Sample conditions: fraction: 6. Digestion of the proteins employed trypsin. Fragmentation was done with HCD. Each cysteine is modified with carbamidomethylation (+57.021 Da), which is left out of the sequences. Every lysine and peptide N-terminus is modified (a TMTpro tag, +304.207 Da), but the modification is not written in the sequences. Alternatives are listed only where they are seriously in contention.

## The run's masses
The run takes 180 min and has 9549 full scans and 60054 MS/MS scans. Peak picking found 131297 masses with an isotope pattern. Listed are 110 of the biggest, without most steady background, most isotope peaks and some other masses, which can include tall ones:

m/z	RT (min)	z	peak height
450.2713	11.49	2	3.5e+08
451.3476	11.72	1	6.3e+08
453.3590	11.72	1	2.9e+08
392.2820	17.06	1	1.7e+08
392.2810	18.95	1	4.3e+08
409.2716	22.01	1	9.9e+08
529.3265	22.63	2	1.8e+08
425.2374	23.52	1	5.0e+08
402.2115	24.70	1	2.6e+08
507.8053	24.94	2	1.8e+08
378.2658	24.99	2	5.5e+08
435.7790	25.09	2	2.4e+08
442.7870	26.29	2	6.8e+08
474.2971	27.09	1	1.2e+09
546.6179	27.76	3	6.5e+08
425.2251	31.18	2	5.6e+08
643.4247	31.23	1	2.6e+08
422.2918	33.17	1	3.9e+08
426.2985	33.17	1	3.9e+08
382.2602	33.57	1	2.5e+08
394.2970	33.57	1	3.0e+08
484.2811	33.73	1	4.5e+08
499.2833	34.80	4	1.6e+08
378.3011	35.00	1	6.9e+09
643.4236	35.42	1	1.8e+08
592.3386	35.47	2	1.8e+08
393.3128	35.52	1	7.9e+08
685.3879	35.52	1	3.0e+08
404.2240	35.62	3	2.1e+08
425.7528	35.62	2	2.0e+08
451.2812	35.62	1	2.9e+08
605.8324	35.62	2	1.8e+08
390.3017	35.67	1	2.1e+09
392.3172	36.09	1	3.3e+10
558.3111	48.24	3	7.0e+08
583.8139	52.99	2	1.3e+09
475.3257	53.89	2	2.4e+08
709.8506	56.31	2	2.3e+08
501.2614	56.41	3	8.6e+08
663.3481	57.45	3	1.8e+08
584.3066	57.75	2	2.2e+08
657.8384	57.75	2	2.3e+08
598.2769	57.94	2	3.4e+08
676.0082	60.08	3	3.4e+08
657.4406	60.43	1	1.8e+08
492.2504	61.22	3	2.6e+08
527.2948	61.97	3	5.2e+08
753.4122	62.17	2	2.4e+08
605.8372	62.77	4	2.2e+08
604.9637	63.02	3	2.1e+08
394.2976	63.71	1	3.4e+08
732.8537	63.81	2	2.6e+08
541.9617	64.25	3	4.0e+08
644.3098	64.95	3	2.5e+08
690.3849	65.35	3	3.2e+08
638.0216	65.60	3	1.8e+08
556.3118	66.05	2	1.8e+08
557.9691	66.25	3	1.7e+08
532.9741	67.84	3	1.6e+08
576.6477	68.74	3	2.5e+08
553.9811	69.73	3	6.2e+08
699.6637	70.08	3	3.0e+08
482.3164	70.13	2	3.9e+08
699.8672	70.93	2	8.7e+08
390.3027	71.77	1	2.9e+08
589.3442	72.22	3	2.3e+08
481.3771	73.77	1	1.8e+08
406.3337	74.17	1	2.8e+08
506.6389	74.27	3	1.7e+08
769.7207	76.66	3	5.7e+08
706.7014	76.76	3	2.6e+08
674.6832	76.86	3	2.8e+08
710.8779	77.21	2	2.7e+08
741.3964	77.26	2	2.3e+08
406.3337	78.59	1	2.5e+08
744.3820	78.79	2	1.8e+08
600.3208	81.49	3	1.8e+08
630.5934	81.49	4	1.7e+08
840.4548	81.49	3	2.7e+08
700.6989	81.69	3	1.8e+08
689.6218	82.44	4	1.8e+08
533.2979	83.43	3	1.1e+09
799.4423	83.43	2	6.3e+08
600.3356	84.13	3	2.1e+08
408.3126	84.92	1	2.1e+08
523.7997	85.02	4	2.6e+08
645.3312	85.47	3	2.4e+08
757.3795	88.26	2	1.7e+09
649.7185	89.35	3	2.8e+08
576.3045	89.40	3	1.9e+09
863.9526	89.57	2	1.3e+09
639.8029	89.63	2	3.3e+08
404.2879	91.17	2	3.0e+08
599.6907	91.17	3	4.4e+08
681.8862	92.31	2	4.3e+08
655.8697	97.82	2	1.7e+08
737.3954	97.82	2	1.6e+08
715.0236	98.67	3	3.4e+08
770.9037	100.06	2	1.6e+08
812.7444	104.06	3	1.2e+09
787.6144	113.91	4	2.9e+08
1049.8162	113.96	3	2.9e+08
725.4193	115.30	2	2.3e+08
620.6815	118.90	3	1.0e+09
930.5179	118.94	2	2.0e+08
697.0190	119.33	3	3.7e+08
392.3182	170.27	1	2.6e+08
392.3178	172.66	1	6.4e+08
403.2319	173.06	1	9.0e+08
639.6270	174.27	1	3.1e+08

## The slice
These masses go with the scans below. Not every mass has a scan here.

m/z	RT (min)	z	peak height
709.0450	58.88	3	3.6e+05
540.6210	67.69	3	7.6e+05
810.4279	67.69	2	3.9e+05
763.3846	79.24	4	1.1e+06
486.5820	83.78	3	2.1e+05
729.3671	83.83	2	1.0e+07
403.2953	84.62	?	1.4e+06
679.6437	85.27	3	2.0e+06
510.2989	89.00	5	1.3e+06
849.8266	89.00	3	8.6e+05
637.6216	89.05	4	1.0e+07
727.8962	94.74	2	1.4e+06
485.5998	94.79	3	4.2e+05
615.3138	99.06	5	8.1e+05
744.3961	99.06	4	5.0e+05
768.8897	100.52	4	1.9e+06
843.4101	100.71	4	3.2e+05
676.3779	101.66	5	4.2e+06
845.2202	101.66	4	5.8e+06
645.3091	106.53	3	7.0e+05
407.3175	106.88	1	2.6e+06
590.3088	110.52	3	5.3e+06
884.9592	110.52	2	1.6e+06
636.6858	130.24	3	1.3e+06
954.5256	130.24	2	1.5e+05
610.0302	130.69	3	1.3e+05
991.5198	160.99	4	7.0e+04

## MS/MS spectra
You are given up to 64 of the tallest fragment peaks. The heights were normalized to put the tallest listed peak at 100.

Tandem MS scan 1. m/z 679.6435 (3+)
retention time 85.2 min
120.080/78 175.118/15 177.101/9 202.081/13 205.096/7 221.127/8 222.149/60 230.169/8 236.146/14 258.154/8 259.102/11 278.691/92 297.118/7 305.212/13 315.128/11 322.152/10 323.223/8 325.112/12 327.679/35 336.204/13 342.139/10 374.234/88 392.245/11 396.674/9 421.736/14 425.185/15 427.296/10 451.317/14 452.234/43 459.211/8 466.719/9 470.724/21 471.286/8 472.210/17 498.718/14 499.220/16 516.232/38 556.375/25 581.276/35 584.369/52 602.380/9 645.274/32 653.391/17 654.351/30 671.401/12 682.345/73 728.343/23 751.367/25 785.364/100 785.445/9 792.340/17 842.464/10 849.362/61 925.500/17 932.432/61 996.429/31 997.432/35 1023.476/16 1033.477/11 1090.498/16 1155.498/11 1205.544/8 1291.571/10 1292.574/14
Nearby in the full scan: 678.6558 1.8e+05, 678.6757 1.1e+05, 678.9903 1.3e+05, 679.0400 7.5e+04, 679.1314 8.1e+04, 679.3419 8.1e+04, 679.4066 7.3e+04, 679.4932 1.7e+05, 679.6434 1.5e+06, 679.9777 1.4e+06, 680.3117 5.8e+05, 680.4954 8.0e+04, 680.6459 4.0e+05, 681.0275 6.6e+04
Matched peaks: {"120.080": "imm. F", "175.118": "y1", "258.154": "y2-CH4SO", "259.102": "int. SNG", "305.212": "cleaved tag", "322.152": "y2", "396.674": "y6++", "425.185": "y7++", "452.234": "y4-CH4SO", "459.211": "y3", "466.719": "y8-CH4SO++", "471.286": "b2-H3PO4", "472.210": "b1", "498.718": "y8++", "499.220": "y8++ iso1", "516.232": "y4", "581.276": "y5-CH4SO", "584.369": "b3-H3PO4", "645.274": "y5", "654.351": "a3", "671.401": "b4-H3PO4", "682.345": "b3", "728.343": "y6-CH4SO", "751.367": "b4-H2O", "785.364": "y7-CH4SO", "785.445": "b5-H3PO4", "792.340": "y6", "842.464": "b6-H3PO4", "849.362": "y7", "932.432": "y8-CH4SO", "996.429": "y8", "997.432": "y8 iso1", "1023.476": "b7-H2O", "1033.477": "y9-CH4SO", "1090.498": "y10-CH4SO", "1291.571": "y12-CH4SO", "1292.574": "y12-CH4SO iso1"}
ID: S[Phospho]PISNGTFGFEGHM[Oxidation]R
Confidence: very strong

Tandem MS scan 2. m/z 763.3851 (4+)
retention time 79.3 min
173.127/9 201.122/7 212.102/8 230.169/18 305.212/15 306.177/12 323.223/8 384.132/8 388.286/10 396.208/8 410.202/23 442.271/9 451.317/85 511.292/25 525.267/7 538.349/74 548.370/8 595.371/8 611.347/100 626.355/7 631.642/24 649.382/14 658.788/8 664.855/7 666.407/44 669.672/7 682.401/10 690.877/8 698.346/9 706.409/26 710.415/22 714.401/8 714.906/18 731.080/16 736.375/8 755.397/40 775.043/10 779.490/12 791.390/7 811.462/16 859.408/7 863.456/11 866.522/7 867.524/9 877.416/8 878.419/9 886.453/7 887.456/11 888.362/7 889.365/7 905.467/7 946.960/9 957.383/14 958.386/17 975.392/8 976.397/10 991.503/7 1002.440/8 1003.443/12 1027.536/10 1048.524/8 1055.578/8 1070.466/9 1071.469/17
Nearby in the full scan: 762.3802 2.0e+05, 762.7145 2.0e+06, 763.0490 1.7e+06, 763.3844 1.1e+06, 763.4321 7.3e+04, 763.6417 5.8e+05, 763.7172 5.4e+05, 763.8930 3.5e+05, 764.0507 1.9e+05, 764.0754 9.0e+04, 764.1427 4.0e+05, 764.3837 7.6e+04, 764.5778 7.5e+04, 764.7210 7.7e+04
Matched peaks: {"173.127": "int. SI-CO", "201.122": "int. SI", "305.212": "cleaved tag", "306.177": "y2++", "410.202": "b4++", "442.271": "b1", "451.317": "y1", "511.292": "b2-H3PO4", "611.347": "y2", "626.355": "b5++", "690.877": "b6++", "706.409": "b7-H3PO4++", "710.415": "y3", "755.397": "b7++", "811.462": "y4", "863.456": "b10-H3PO4++", "946.960": "b11-H2O++", "1027.536": "y6"}
ID: HS[Phospho]PIKEEPCGSISETVCK
Confidence: moderate
Next best: HS[Phospho]PIKEEPCGSLSETVCK (very weak)
The sequence fits with Ile and with Leu.

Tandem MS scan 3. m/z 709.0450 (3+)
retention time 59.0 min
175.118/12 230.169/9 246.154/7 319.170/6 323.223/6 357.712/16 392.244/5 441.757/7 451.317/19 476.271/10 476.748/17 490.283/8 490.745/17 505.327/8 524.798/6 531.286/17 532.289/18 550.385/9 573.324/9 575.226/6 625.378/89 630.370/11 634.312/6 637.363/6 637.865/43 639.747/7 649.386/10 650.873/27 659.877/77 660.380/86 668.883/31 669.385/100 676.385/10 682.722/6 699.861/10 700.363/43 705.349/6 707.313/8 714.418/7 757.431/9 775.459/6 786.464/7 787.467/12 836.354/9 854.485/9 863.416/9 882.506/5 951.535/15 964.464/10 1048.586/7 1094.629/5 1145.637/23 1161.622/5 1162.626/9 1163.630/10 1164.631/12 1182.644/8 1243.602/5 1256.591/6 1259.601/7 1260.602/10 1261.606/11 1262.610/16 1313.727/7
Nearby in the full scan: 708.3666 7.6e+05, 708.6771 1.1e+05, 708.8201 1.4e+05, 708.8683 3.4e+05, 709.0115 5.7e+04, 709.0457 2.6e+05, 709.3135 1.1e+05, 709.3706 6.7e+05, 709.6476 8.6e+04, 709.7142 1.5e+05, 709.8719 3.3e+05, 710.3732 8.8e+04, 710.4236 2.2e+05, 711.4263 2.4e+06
Matched peaks: {"175.118": "y1", "357.712": "b4-H3PO4++", "441.757": "b6-H3PO4++", "476.271": "y9++", "490.283": "b7-H3PO4++", "490.745": "b6++", "524.798": "y10++", "573.324": "y11++", "660.380": "y6", "676.385": "p-H3PO4+++", "714.418": "b4-H3PO4", "757.431": "y7", "854.485": "y8", "882.506": "b6-H3PO4", "951.535": "y9", "1048.586": "y10", "1145.637": "y11", "1313.727": "y13"}
ID: RSPS[Phospho]PAPPPPPPPPPPR
Confidence: moderate
Next best: RS[Phospho]PSPAPPPPPPPPPPR (very weak)
The doubt is over which residue is modified.

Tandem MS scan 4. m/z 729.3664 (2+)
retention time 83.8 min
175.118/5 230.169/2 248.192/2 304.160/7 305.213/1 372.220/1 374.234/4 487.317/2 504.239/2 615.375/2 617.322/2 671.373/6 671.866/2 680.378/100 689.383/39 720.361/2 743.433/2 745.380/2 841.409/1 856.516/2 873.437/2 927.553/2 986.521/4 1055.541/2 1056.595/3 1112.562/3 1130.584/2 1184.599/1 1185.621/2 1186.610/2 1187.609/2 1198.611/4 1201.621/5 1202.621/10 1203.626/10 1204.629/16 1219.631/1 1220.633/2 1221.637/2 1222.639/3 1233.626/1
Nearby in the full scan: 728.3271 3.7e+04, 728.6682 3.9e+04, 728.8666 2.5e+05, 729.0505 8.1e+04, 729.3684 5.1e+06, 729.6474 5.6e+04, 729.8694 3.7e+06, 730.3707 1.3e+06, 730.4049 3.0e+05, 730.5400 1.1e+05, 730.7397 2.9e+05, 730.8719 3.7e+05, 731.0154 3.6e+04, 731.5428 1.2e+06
Matched peaks: {"175.118": "y1", "304.160": "y2", "305.213": "cleaved tag", "487.317": "b2-H3PO4", "504.239": "y4", "615.375": "b3-H3PO4", "617.322": "y5", "680.378": "p-H3PO4++", "720.361": "p-H2O++", "743.433": "b4-H3PO4", "745.380": "y6", "841.409": "b4", "856.516": "b5-H3PO4", "873.437": "y7", "927.553": "b6-H3PO4", "986.521": "y8", "1056.595": "b7-H3PO4"}
ID: S[Phospho]LQQLAEER
Confidence: very strong

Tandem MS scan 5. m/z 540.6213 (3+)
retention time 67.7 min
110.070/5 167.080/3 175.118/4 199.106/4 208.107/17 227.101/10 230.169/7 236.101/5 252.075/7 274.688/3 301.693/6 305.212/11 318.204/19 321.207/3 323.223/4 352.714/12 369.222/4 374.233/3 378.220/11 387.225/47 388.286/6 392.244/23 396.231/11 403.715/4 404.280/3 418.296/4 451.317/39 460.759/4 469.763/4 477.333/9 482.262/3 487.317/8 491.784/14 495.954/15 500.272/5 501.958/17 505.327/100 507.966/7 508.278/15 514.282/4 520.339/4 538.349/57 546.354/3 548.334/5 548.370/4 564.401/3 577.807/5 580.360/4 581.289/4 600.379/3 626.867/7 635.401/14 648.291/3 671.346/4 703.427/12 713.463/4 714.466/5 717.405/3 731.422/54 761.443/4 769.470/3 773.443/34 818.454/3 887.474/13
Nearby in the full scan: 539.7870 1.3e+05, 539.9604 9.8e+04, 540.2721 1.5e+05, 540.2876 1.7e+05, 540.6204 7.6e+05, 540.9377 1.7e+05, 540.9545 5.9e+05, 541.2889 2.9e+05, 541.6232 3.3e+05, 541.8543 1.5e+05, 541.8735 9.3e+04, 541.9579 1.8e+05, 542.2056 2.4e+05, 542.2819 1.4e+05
Matched peaks: {"199.106": "int. PE-CO", "227.101": "int. PE", "305.212": "cleaved tag", "318.204": "y3++", "352.714": "y4-H3PO4++", "392.244": "b1", "396.231": "y5-H3PO4++", "451.317": "y1", "477.333": "a2", "487.317": "b2-H2O", "505.327": "b2", "507.966": "p-H3PO4+++", "520.339": "y2-H2O", "538.349": "y2", "635.401": "y3", "703.427": "a4", "731.422": "b4", "818.454": "b5", "887.474": "b6-H3PO4"}
ID: SLPESS[Phospho]PSK
Confidence: very strong

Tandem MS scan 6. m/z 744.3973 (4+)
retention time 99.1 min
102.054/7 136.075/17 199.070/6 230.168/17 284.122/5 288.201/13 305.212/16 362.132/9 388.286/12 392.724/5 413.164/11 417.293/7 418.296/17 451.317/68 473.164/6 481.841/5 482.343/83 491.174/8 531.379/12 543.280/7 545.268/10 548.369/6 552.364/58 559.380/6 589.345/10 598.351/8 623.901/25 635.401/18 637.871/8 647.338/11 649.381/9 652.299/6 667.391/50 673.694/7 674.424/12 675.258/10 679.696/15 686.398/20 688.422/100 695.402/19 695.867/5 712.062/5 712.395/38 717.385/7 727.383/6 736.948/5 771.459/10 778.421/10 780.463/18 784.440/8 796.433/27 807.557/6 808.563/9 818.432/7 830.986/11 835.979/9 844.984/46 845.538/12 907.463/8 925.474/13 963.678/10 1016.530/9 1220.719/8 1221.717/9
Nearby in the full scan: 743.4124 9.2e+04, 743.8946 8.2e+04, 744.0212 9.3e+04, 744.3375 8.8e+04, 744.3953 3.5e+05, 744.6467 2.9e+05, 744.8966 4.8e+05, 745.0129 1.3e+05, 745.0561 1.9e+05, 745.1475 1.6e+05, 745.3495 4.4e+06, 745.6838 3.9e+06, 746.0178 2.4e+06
Matched peaks: {"102.054": "imm. E", "136.075": "imm. Y", "199.070": "int. T[Dehydrated]D", "284.122": "int. PGE", "305.212": "cleaved tag", "362.132": "int. YT[Dehydrated]D", "413.164": "int. PGEE", "418.296": "b1", "451.317": "y1", "482.343": "b3++", "491.174": "int. EYT[Dehydrated]D", "531.379": "b2", "552.364": "y2", "559.380": "b5++", "623.901": "b6++", "649.381": "y3-H2O", "667.391": "y3", "675.258": "int. PSEYT[Dehydrated]D", "688.422": "b7++", "736.948": "b8++", "771.459": "b9-H2O++", "778.421": "y4-H2O", "780.463": "b9++", "796.433": "y4", "835.979": "b10-H2O++", "844.984": "b10++", "907.463": "y5-H2O", "925.474": "y5", "963.678": "b3"}
ID: LLKPGEEPSEYT[Dehydrated]DEEDTK
Confidence: weak
Next best: LLKPGEEPS[Dehydrated]EYTDEEDTK (very weak); LLKPGEEPSEYTD[Dehydrated]EEDTK (very weak)
The doubt is over which residue is modified.

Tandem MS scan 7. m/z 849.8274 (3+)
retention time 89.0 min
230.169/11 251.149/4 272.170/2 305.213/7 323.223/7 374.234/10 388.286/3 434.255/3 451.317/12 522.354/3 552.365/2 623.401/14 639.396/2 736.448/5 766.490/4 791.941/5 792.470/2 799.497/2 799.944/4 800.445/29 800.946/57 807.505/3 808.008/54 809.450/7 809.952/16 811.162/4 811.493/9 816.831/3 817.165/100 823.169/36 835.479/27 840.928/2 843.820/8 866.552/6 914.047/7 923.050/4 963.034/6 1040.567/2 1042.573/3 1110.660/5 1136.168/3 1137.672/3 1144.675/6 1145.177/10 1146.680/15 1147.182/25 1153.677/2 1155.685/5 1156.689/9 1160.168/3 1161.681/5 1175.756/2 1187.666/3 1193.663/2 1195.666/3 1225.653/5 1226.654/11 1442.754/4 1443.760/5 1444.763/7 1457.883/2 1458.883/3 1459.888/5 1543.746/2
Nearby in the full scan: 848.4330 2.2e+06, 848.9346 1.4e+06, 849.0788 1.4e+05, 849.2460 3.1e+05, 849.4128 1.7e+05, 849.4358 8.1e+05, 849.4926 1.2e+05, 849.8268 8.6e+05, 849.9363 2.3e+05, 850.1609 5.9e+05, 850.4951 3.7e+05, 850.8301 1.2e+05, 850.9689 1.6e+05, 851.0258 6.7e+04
Matched peaks: {"305.213": "cleaved tag", "434.255": "b1", "451.317": "y1", "522.354": "y2", "623.401": "y3", "766.490": "b8++", "792.470": "y12-H3PO4++", "808.008": "b9-H3PO4++", "817.165": "p-H3PO4+++", "835.479": "y5", "843.820": "p-H2O+++", "866.552": "b2", "914.047": "b11-H3PO4++", "963.034": "b11++", "1040.567": "b13-NH3++", "1175.756": "b5"}
ID: EKPVLSIRT[Phospho]PDTAK
Confidence: very strong

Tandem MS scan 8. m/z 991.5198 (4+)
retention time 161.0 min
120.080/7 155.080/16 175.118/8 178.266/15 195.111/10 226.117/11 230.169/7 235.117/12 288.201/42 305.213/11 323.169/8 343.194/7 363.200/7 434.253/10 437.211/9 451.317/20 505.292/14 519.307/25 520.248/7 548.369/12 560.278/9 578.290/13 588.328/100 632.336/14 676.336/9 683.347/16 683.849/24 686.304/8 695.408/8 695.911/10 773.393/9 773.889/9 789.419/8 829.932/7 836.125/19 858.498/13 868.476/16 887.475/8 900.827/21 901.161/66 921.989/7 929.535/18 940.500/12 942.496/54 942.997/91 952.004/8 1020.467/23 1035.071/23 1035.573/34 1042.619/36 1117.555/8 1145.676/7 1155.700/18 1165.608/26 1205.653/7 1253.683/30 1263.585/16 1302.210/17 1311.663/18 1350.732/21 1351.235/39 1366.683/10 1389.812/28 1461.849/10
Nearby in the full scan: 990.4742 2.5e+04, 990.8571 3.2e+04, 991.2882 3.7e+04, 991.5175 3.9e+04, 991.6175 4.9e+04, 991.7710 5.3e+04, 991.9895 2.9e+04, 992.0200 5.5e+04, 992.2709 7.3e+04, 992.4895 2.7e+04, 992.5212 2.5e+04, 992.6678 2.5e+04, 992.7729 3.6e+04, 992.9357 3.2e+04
Matched peaks: {"155.080": "int. PG", "175.118": "y1", "195.111": "int. PP", "226.117": "int. PGA", "235.117": "int. PH", "288.201": "y2", "305.213": "cleaved tag", "323.169": "int. PGAP", "343.194": "int. LAAS", "363.200": "int. APPP", "434.253": "b1", "437.211": "int. PGPGGA", "505.292": "b2", "588.328": "b3-H3PO4", "686.304": "b3", "695.408": "y13++", "695.911": "y13++ iso1", "836.125": "y27+++", "858.498": "y8", "868.476": "y28+++", "900.827": "y29+++", "929.535": "y9", "940.500": "b7-H3PO4", "1020.467": "b7-H2O", "1035.071": "y22++", "1035.573": "y22++ iso1", "1042.619": "y10", "1155.700": "y11", "1165.608": "b10-H3PO4", "1253.683": "y27++", "1263.585": "b10", "1302.210": "y28++", "1350.732": "y29++", "1351.235": "y29++ iso1", "1389.812": "y13"}
ID: EAT[Phospho]PPGTPGAPPPPATAPGPGGATAAPHLLAASILADLR
Confidence: strong

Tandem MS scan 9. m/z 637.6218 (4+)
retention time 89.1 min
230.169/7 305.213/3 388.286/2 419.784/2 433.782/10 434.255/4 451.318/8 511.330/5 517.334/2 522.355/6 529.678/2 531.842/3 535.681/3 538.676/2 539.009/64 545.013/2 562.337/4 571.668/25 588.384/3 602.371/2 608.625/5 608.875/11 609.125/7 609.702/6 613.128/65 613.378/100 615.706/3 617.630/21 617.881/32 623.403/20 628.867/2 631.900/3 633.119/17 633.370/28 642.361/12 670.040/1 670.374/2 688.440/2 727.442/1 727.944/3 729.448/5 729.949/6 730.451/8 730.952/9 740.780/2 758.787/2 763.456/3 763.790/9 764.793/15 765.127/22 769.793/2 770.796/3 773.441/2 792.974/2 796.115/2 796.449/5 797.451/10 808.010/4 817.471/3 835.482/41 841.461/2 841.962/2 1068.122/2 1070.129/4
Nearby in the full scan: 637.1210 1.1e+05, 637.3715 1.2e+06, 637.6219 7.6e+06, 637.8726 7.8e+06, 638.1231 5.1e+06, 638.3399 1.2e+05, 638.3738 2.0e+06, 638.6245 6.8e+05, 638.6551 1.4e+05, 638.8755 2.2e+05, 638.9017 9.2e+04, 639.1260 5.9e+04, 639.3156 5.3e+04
Same neutral mass as scan 7, in a different charge state and at about the same time. The peaks in common include that scan's b1, y1, y2, y3 and y5.
Matched peaks: {"305.213": "cleaved tag", "433.782": "b2++", "434.255": "b1", "451.318": "y1", "511.330": "b8+++", "522.355": "y2", "531.842": "b4++", "571.668": "b9+++", "588.384": "b5++", "613.128": "p-H3PO4++++", "613.378": "p-H3PO4++++ iso1", "623.403": "y3", "631.900": "b6++", "633.119": "p-H2O++++", "633.370": "p-NH3++++", "642.361": "b11+++", "688.440": "b7++", "808.010": "b9-H3PO4++", "817.471": "y5-H2O", "835.482": "y5", "841.461": "y12++", "841.962": "y12++ iso1"}
ID: EKPVLSIRT[Phospho]PDTAK
Confidence: strong

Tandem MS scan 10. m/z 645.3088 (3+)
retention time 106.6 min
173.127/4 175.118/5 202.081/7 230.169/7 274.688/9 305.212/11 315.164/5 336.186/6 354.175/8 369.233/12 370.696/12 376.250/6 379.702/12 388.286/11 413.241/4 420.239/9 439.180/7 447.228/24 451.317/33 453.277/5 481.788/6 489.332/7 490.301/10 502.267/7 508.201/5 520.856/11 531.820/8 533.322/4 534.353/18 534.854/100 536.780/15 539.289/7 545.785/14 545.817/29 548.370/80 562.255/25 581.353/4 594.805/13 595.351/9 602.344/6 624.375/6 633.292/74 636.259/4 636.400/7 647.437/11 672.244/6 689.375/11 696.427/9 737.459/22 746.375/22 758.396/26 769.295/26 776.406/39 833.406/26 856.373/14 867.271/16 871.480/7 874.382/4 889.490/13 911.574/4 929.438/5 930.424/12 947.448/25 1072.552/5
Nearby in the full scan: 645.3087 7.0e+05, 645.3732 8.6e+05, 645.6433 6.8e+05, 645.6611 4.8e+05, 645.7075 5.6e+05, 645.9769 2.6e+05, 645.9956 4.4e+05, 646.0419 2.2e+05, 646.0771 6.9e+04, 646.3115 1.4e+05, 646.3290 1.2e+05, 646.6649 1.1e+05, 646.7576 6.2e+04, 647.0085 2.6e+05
Matched peaks: {"175.118": "y1", "305.212": "cleaved tag", "315.164": "int. SLN", "420.239": "b1", "447.228": "y4", "533.322": "b2", "562.255": "y5", "602.344": "b3-H3PO4", "633.292": "y6", "689.375": "b4-H3PO4", "746.375": "y7", "776.406": "b5-H3PO4", "833.406": "y8", "856.373": "b5-H2O", "874.382": "b5", "889.490": "b6-H3PO4", "929.438": "y9-H2O", "930.424": "y9-NH3", "947.448": "y9"}
ID: DIS[Phospho]SSLNSLADSNAR
Confidence: strong
Next best: DISS[Phospho]SLNSLADSNAR (very weak)
The doubt is over which residue is modified.

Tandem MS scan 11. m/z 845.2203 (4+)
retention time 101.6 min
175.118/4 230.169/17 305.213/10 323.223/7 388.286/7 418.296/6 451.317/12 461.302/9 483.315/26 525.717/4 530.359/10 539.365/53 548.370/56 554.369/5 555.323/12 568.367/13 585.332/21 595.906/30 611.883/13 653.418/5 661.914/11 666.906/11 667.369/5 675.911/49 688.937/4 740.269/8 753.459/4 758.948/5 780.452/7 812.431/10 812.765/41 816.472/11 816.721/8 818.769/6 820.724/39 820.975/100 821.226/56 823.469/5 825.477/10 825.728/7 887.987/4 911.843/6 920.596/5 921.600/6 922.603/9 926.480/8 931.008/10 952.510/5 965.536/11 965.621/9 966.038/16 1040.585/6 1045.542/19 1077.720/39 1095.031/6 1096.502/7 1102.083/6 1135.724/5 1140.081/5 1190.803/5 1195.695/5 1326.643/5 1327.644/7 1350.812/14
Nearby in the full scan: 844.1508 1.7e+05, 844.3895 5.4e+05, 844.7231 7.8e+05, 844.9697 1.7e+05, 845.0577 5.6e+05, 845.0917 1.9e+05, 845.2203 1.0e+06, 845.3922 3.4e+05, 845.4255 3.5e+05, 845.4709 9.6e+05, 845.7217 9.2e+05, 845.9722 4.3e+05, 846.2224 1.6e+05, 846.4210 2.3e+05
Matched peaks: {"305.213": "cleaved tag", "418.296": "b1", "451.317": "y1", "483.315": "b3++", "530.359": "y2-H2O", "539.365": "y4++", "548.370": "y2", "568.367": "b5++", "595.906": "y5++", "611.883": "b6++", "653.418": "y6++", "666.906": "b7-H2O++", "675.911": "b7++", "688.937": "y7++", "753.459": "y8++", "758.948": "b9-H3PO4++", "820.724": "p-H3PO4++++", "820.975": "p-H3PO4++++ iso1", "821.226": "p-H3PO4++++ iso2", "823.469": "b10-H3PO4++", "887.987": "b11-H3PO4++", "952.510": "b12-H3PO4++", "965.536": "y12-H3PO4++", "965.621": "b3", "966.038": "y12-H3PO4++ iso1", "1045.542": "b14-H3PO4++", "1077.720": "y4", "1102.083": "b15-H3PO4++", "1135.724": "b5", "1190.803": "y5", "1350.812": "b7"}
ID: LKN[Deamidated]GLSQPS[Phospho]EEEADIPKPK
Confidence: strong

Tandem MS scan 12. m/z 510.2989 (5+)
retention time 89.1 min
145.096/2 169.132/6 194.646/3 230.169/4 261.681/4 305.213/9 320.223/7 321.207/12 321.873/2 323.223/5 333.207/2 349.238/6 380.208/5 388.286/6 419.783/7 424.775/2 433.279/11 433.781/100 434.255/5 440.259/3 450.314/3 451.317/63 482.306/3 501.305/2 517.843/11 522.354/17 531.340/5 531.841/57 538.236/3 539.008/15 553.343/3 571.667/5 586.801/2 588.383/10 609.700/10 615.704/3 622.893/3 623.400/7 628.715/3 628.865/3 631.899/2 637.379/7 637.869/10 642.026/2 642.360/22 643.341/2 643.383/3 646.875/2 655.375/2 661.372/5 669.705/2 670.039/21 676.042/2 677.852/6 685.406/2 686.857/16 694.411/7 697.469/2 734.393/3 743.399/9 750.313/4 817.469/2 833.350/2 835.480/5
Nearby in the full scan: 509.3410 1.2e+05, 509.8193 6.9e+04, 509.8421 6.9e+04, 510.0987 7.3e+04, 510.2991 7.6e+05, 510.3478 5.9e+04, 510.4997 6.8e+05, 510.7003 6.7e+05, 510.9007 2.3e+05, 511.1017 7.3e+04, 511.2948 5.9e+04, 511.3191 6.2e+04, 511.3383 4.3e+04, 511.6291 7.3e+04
Same neutral mass as scan 9, in a different charge state and at about the same time. Recurring here: that scan's b5++, b6++, b9+++, b11+++, y1, y2, y3 and y5.
Matched peaks: {"261.681": "y2++", "305.213": "cleaved tag", "424.775": "b2-H2O++", "433.781": "b2++", "434.255": "b1", "451.317": "y1", "482.306": "b3++", "522.354": "y2", "531.841": "b4++", "538.236": "int. SIRT[Phospho]", "571.667": "b9+++", "586.801": "y7++", "588.383": "b5++", "622.893": "b6-H2O++", "623.400": "y3", "631.899": "b6++", "637.869": "y9-H3PO4++", "642.360": "b11+++", "643.341": "y8++", "676.042": "b12+++", "677.852": "y9-H2O++", "686.857": "y9++", "694.411": "y10-H3PO4++", "734.393": "y10-H2O++", "743.399": "y10++", "817.469": "y5-H2O", "835.480": "y5"}
ID: EKPVLSIRT[Phospho]PDTAK
Confidence: strong

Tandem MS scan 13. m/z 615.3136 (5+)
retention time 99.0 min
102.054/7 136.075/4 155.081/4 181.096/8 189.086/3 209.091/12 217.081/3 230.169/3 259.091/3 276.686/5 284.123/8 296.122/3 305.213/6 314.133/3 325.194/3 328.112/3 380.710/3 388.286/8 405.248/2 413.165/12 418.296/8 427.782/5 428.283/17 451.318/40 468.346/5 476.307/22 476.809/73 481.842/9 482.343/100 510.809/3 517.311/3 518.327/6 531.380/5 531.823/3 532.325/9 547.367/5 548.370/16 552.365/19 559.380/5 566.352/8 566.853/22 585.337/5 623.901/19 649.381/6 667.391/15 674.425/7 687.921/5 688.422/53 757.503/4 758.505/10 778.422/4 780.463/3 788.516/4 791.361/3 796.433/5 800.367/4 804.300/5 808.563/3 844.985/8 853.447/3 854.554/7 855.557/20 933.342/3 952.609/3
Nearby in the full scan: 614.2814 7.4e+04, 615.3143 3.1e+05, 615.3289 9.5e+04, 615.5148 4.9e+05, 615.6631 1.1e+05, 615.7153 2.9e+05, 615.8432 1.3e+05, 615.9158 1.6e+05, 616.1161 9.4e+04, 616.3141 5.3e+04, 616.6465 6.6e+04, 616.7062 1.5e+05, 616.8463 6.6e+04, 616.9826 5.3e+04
Matched peaks: {"102.054": "imm. E", "136.075": "imm. Y", "155.081": "int. PG", "189.086": "int. SE-CO", "217.081": "int. SE", "259.091": "int. EE", "276.686": "y2++", "284.123": "int. PGE", "296.122": "int. EPS-H2O", "305.213": "cleaved tag", "314.133": "int. EPS", "325.194": "y3-H2O++", "413.165": "int. PGEE", "418.296": "b1", "451.318": "y1", "482.343": "b3++", "531.380": "b2", "552.365": "y2", "559.380": "b5++", "623.901": "b6++", "649.381": "y3-H2O", "667.391": "y3", "688.422": "b7++", "778.422": "y4-H2O", "780.463": "b9++", "796.433": "y4", "800.367": "y11-H3PO4++", "844.985": "b10++"}
ID: LLKPGEEPSEYT[Phospho]DEEDTK
Confidence: moderate
Next best: LLKPGEEPSEY[Phospho]TDEEDTK (very weak)
The doubt is over which residue is modified.

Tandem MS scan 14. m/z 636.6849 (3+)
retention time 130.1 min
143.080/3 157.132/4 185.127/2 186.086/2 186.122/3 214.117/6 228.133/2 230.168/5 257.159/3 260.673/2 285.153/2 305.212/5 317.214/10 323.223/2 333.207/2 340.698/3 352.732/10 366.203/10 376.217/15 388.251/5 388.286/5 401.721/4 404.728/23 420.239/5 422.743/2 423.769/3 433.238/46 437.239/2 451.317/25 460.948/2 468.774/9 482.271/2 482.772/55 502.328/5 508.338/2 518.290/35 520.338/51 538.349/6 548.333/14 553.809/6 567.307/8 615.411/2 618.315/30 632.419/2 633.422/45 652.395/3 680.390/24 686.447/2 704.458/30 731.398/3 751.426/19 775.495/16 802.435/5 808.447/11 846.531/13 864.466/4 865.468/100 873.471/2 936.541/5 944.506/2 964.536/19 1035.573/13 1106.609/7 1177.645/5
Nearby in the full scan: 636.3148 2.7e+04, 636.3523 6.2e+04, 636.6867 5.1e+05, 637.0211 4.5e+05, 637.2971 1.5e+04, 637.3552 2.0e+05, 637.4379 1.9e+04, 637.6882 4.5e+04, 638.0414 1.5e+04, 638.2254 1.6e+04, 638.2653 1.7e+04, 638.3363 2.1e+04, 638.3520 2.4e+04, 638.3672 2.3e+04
Matched peaks: {"143.080": "int. AA", "157.132": "int. LA-CO", "185.127": "int. LA", "186.086": "int. AGG", "214.117": "int. GGV", "228.133": "int. GVA", "260.673": "y2-H3PO4++", "285.153": "int. AGGV", "305.212": "cleaved tag", "317.214": "y3-H3PO4++", "352.732": "y4-H3PO4++", "366.203": "y3++", "388.251": "y5-H3PO4++", "401.721": "y4++", "420.239": "b1", "423.769": "y6-H3PO4++", "437.239": "y5++", "451.317": "y1", "520.338": "y2-H3PO4", "567.307": "b2", "618.315": "y2", "633.422": "y3-H3PO4", "652.395": "a3", "680.390": "b3", "704.458": "y4-H3PO4", "731.398": "y3", "751.426": "b4", "775.495": "y5-H3PO4", "802.435": "y4", "808.447": "b5", "846.531": "y6-H3PO4", "865.468": "b6", "873.471": "y5", "936.541": "a7", "944.506": "y6", "964.536": "b7", "1035.573": "b8", "1106.609": "b9", "1177.645": "b10"}
ID: DFLAGGVAAAIS[Phospho]K
Confidence: very strong

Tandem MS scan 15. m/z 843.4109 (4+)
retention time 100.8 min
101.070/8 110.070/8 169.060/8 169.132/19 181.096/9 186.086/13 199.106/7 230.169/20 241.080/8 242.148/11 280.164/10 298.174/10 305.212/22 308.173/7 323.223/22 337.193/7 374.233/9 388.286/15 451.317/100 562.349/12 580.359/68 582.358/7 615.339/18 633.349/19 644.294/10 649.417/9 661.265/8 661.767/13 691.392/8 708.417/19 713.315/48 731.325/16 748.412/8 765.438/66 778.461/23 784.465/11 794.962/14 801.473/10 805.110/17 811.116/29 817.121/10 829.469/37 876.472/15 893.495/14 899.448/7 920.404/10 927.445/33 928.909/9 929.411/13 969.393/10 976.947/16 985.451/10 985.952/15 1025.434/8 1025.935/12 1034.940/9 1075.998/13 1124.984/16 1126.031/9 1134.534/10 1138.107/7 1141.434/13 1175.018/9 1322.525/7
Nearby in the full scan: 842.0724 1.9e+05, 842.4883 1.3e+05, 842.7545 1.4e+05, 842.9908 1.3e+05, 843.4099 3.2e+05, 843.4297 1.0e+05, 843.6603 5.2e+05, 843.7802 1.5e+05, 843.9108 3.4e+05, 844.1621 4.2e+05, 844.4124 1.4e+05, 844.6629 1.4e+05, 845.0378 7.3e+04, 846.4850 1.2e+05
Matched peaks: {"101.070": "imm. Q", "110.070": "imm. H", "181.096": "int. PT-H2O", "186.086": "int. QG", "199.106": "int. PT", "242.148": "int. LQ", "280.164": "int. SLP-H2O", "298.174": "int. SLP", "305.212": "cleaved tag", "451.317": "y1", "562.349": "y2-H2O", "580.359": "y2", "633.349": "b4-H3PO4", "644.294": "b3", "691.392": "y3-NH3", "708.417": "y3", "713.315": "b4-H2O", "731.325": "b4", "748.412": "y4-NH3", "765.438": "y4", "829.469": "b6-H3PO4", "876.472": "y5-NH3", "893.495": "y5", "899.448": "a6", "927.445": "b6", "928.909": "b14-H3PO4++", "929.411": "b14-H3PO4++ iso1", "969.393": "b14-NH3++", "985.451": "b15-H3PO4++", "985.952": "b15-H3PO4++ iso1", "1025.434": "b15-H2O++", "1025.935": "b15-NH3++", "1124.984": "b17-NH3++"}
ID: S[Phospho]TASPVPCEEQCHSLPTVLQGQEK
Confidence: moderate
Next best: ST[Phospho]ASPVPCEEQCHSLPTVLQGQEK (very weak)
The doubt is over which residue is modified.

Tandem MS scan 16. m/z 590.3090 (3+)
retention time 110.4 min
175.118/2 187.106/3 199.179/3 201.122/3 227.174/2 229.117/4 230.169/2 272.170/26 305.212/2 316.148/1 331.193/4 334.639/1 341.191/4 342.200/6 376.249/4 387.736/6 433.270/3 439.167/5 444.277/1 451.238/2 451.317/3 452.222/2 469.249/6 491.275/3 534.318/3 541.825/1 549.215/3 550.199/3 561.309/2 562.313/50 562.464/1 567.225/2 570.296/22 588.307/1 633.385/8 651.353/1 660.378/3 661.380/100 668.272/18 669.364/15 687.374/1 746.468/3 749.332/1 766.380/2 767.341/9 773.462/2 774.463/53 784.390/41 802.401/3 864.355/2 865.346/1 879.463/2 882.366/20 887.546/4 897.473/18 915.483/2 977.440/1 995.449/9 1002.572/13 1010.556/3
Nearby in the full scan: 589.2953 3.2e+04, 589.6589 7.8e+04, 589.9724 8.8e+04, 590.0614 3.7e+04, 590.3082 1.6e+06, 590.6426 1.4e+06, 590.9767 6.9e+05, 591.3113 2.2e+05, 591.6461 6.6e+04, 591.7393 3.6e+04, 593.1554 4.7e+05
Matched peaks: {"175.118": "y1", "199.179": "int. LL-CO", "201.122": "int. VT", "227.174": "int. LL", "229.117": "int. EV", "272.170": "y2", "305.212": "cleaved tag", "316.148": "int. DVT", "334.639": "y5++", "341.191": "y3-H3PO4", "342.200": "int. EVL", "376.249": "b1", "433.270": "b2", "439.167": "y3", "469.249": "y4-H3PO4", "534.318": "a3", "549.215": "y4-H2O", "550.199": "y4-NH3", "562.313": "b3", "567.225": "y4", "570.296": "y5-H3PO4", "633.385": "a4", "661.380": "b4", "668.272": "y5", "669.364": "y6-H3PO4", "746.468": "a5", "749.332": "y6-H2O", "767.341": "y6", "774.463": "b5", "784.390": "y7-H3PO4", "864.355": "y7-H2O", "865.346": "y7-NH3", "882.366": "y7", "887.546": "b6", "897.473": "y8-H3PO4", "977.440": "y8-H2O", "995.449": "y8", "1002.572": "b7", "1010.556": "y9-H3PO4"}
ID: AGEVLLDVTQS[Phospho]PR
Confidence: very strong

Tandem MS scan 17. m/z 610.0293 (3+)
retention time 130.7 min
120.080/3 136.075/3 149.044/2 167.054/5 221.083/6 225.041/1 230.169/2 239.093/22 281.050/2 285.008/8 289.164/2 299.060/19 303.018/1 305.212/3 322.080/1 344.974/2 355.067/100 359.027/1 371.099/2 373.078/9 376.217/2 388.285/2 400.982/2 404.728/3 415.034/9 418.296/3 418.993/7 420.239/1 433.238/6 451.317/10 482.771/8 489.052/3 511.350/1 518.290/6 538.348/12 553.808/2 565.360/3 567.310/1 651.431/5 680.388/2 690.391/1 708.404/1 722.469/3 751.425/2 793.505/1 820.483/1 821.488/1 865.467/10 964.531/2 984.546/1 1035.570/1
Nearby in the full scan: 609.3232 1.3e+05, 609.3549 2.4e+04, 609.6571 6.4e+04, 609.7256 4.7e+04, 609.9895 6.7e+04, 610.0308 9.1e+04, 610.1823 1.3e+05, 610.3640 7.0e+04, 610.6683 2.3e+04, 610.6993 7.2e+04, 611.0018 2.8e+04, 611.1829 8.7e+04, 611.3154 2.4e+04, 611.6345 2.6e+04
Against scan 14, the neutral mass is about 79.97 Da lighter. Shared peaks include that scan's b1, b2, b3, b4, b6, b7, b8 and y1. Shifted by that mass: that scan's y2 to 538.348, y3 to 651.431, y4 to 722.469, y5 to 793.505.
Matched peaks: {"120.080": "imm. F", "305.212": "cleaved tag", "420.239": "b1", "451.317": "y1", "538.348": "y2", "567.310": "b2", "651.431": "y3", "680.388": "b3", "722.469": "y4", "751.425": "b4", "793.505": "y5", "865.467": "b6", "964.531": "b7", "1035.570": "b8"}
ID: DFLAGGVAAAISK
Confidence: very strong

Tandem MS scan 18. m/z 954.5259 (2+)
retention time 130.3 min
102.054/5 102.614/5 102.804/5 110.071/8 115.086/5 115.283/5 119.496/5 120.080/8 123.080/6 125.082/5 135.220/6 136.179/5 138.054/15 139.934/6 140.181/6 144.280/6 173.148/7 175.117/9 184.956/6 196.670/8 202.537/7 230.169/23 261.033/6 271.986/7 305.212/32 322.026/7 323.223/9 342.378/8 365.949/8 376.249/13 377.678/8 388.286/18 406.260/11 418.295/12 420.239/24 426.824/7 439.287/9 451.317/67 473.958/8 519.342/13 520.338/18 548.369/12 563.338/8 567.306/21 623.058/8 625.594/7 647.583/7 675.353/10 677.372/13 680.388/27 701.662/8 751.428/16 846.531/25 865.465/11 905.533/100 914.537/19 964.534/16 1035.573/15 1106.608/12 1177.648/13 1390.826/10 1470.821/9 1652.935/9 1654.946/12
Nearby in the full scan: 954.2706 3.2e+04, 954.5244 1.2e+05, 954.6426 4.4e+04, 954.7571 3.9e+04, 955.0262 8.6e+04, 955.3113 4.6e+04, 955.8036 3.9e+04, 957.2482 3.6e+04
Same neutral mass as scan 14, at another charge and at about the same time. The peaks in common include scan 14's b3, b4, b6, b7, b8, b9, b10 and y1.
Matched peaks: {"120.080": "imm. F", "305.212": "cleaved tag", "420.239": "b1", "451.317": "y1", "520.338": "y2-H3PO4", "567.306": "b2", "680.388": "b3", "751.428": "b4", "846.531": "y6-H3PO4", "865.465": "b6", "905.533": "p-H3PO4++", "964.534": "b7", "1035.573": "b8", "1106.608": "b9", "1177.648": "b10", "1390.826": "y12-H3PO4"}
ID: DFLAGGVAAAIS[Phospho]K
Confidence: very strong

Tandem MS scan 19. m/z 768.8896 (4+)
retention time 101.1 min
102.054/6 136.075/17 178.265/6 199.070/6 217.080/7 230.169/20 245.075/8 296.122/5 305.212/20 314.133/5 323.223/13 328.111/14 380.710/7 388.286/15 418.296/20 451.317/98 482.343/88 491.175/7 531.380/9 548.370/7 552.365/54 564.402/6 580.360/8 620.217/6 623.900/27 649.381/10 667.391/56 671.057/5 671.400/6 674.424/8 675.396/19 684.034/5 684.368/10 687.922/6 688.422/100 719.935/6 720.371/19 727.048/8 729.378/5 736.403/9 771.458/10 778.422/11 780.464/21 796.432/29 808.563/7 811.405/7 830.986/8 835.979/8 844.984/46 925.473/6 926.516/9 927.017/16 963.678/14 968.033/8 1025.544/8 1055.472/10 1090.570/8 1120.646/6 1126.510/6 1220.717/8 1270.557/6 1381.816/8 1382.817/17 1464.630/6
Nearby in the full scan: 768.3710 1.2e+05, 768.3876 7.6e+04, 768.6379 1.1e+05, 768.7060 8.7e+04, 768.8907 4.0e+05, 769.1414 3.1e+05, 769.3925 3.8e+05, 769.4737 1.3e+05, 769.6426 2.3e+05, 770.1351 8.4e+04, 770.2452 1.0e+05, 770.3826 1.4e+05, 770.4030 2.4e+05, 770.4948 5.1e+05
Matched peaks: {"102.054": "imm. E", "136.075": "imm. Y", "199.070": "int. SE-H2O", "217.080": "int. SE", "245.075": "int. DE", "296.122": "int. EPS-H2O", "305.212": "cleaved tag", "314.133": "int. EPS", "418.296": "b1", "451.317": "y1", "482.343": "b3++", "531.380": "b2", "552.365": "y2", "623.900": "b6++", "649.381": "y3-H2O", "667.391": "y3", "688.422": "b7++", "771.458": "b9-H2O++", "778.422": "y4-H2O", "780.464": "b9++", "796.432": "y4", "835.979": "b10-H2O++", "844.984": "b10++", "925.473": "y5", "926.516": "b11++", "927.017": "b11++ iso1", "963.678": "b3", "968.033": "b12-H3PO4++", "1025.544": "b13-H3PO4++"}
ID: LLKPGEEPSEYT[Phospho]DEEDTK
Confidence: moderate
Next best: LLKPGEEPS[Phospho]EYTDEEDTK (very weak)
The doubt is over which residue is modified.

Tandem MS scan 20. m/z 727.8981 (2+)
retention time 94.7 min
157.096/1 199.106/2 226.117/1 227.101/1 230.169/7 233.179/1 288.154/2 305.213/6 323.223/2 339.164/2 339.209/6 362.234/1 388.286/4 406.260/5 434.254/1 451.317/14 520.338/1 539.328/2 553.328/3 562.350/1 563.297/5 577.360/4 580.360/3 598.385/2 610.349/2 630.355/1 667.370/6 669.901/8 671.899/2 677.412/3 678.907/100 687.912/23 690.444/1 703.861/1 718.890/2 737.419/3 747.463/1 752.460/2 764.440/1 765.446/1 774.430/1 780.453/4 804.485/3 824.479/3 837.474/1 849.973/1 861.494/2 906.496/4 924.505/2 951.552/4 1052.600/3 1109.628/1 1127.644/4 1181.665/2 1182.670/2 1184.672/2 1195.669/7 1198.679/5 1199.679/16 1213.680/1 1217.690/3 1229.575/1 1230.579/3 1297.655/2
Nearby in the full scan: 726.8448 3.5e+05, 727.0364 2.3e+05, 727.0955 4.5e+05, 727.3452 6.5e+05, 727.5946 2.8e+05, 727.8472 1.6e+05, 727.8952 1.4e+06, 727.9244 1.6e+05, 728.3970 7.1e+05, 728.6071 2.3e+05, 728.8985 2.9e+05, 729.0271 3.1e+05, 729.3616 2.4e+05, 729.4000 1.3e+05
Matched peaks: {"305.213": "cleaved tag", "406.260": "b1", "451.317": "y1", "520.338": "y2-H3PO4", "553.328": "b2", "577.360": "y3-H3PO4", "610.349": "b3", "667.370": "b4", "678.907": "p-H3PO4++", "690.444": "y4-H3PO4", "718.890": "p-H2O++", "747.463": "y5-H3PO4", "752.460": "a5", "780.453": "b5", "804.485": "y6-H3PO4", "837.474": "b6", "906.496": "b7-H3PO4", "951.552": "y7-H3PO4"}
ID: TFGGLGS[Phospho]K
Confidence: very strong

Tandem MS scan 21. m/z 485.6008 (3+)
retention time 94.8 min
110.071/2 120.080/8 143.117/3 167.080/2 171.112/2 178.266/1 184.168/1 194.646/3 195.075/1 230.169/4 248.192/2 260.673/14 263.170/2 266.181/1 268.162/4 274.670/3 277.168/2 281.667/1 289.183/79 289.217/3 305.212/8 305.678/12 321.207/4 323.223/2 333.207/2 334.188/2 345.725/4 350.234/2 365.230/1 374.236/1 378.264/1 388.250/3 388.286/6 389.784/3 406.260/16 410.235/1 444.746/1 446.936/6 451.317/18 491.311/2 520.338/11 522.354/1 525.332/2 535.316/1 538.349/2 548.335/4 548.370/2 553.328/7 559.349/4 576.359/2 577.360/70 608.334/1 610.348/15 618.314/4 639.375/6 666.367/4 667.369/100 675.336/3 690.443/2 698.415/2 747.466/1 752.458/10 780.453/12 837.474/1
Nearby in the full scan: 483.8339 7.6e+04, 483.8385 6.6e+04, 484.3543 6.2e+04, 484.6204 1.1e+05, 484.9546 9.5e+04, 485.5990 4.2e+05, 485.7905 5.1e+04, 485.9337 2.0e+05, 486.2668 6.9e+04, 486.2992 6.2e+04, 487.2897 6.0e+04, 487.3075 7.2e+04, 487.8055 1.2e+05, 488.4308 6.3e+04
The same neutral mass as scan 20, in a different charge state and at about the same time. Shared peaks include that scan's b1, b2, b3, b4, b5, b6 and y1.
Matched peaks: {"120.080": "imm. F", "143.117": "int. GL-CO", "171.112": "int. GL", "260.673": "y2-H3PO4++", "289.183": "y3-H3PO4++", "305.212": "cleaved tag", "345.725": "y4-H3PO4++", "374.236": "y5-H3PO4++", "378.264": "a1", "406.260": "b1", "451.317": "y1", "520.338": "y2-H3PO4", "525.332": "a2", "535.316": "b2-H2O", "553.328": "b2", "577.360": "y3-H3PO4", "610.348": "b3", "618.314": "y2", "639.375": "a4", "667.369": "b4", "675.336": "y3", "690.443": "y4-H3PO4", "747.466": "y5-H3PO4", "752.458": "a5", "780.453": "b5", "837.474": "b6"}
ID: TFGGLGS[Phospho]K
Confidence: very strong

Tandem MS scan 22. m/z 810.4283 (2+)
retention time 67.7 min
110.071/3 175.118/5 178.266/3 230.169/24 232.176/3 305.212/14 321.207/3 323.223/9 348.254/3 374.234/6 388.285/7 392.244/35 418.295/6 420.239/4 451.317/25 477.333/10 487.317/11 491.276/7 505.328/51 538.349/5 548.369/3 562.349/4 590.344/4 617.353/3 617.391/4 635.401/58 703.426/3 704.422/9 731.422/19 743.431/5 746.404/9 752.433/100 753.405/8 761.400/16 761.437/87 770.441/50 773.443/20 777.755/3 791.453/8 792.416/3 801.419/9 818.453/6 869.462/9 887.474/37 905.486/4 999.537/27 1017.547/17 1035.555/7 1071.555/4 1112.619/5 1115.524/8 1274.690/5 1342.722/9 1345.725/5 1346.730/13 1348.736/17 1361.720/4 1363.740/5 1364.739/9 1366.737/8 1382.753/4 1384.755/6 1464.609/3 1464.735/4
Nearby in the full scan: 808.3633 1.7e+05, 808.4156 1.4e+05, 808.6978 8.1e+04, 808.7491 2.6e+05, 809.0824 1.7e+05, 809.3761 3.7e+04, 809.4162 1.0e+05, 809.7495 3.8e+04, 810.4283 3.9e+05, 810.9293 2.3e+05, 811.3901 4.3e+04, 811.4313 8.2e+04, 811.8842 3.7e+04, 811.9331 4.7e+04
Same neutral mass as scan 5, in a different charge state and at about the same time. Recurring here: scan 5's b1, b2, b4, b5, y1, y2 and y3.
Matched peaks: {"305.212": "cleaved tag", "392.244": "b1", "451.317": "y1", "477.333": "a2", "487.317": "b2-H2O", "505.328": "b2", "538.349": "y2", "617.391": "y3-H2O", "635.401": "y3", "703.426": "a4", "704.422": "y4-H3PO4", "731.422": "b4", "761.437": "p-H3PO4++", "791.453": "y5-H3PO4", "801.419": "p-H2O++", "818.453": "b5", "887.474": "b6-H3PO4", "1017.547": "y7-H3PO4", "1071.555": "b8-H3PO4", "1115.524": "y7"}
ID: SLPESS[Phospho]PSK
Confidence: very strong

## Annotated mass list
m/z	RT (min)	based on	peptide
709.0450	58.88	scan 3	RSPS[Phospho]PAPPPPPPPPPPR (site uncertain)
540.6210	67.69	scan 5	SLPESS[Phospho]PSK
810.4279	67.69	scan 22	SLPESS[Phospho]PSK
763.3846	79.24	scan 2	HS[Phospho]PIKEEPCGSISETVCK (I or L uncertain)
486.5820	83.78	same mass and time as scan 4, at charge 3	S[Phospho]LQQLAEER
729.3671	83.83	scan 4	S[Phospho]LQQLAEER
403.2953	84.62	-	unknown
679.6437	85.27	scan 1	S[Phospho]PISNGTFGFEGHM[Oxidation]R
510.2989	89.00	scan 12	EKPVLSIRT[Phospho]PDTAK
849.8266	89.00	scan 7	EKPVLSIRT[Phospho]PDTAK
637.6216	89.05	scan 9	EKPVLSIRT[Phospho]PDTAK
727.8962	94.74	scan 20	TFGGLGS[Phospho]K
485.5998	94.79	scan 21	TFGGLGS[Phospho]K
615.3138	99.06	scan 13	LLKPGEEPSEYT[Phospho]DEEDTK (site uncertain)
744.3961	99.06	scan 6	LLKPGEEPSEYT[Dehydrated]DEEDTK (site uncertain)
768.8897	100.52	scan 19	LLKPGEEPSEYT[Phospho]DEEDTK (site uncertain)
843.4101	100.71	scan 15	S[Phospho]TASPVPCEEQCHSLPTVLQGQEK (site uncertain)
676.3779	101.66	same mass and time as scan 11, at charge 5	LKN[Deamidated]GLSQPS[Phospho]EEEADIPKPK
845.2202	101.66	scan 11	LKN[Deamidated]GLSQPS[Phospho]EEEADIPKPK
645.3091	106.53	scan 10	DIS[Phospho]SSLNSLADSNAR (site uncertain)
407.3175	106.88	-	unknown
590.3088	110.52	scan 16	AGEVLLDVTQS[Phospho]PR
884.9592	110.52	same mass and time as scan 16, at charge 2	AGEVLLDVTQS[Phospho]PR
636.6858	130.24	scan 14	DFLAGGVAAAIS[Phospho]K
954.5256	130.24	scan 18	DFLAGGVAAAIS[Phospho]K
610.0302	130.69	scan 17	DFLAGGVAAAISK
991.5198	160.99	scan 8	EAT[Phospho]PPGTPGAPPPPATAPGPGGATAAPHLLAASILADLR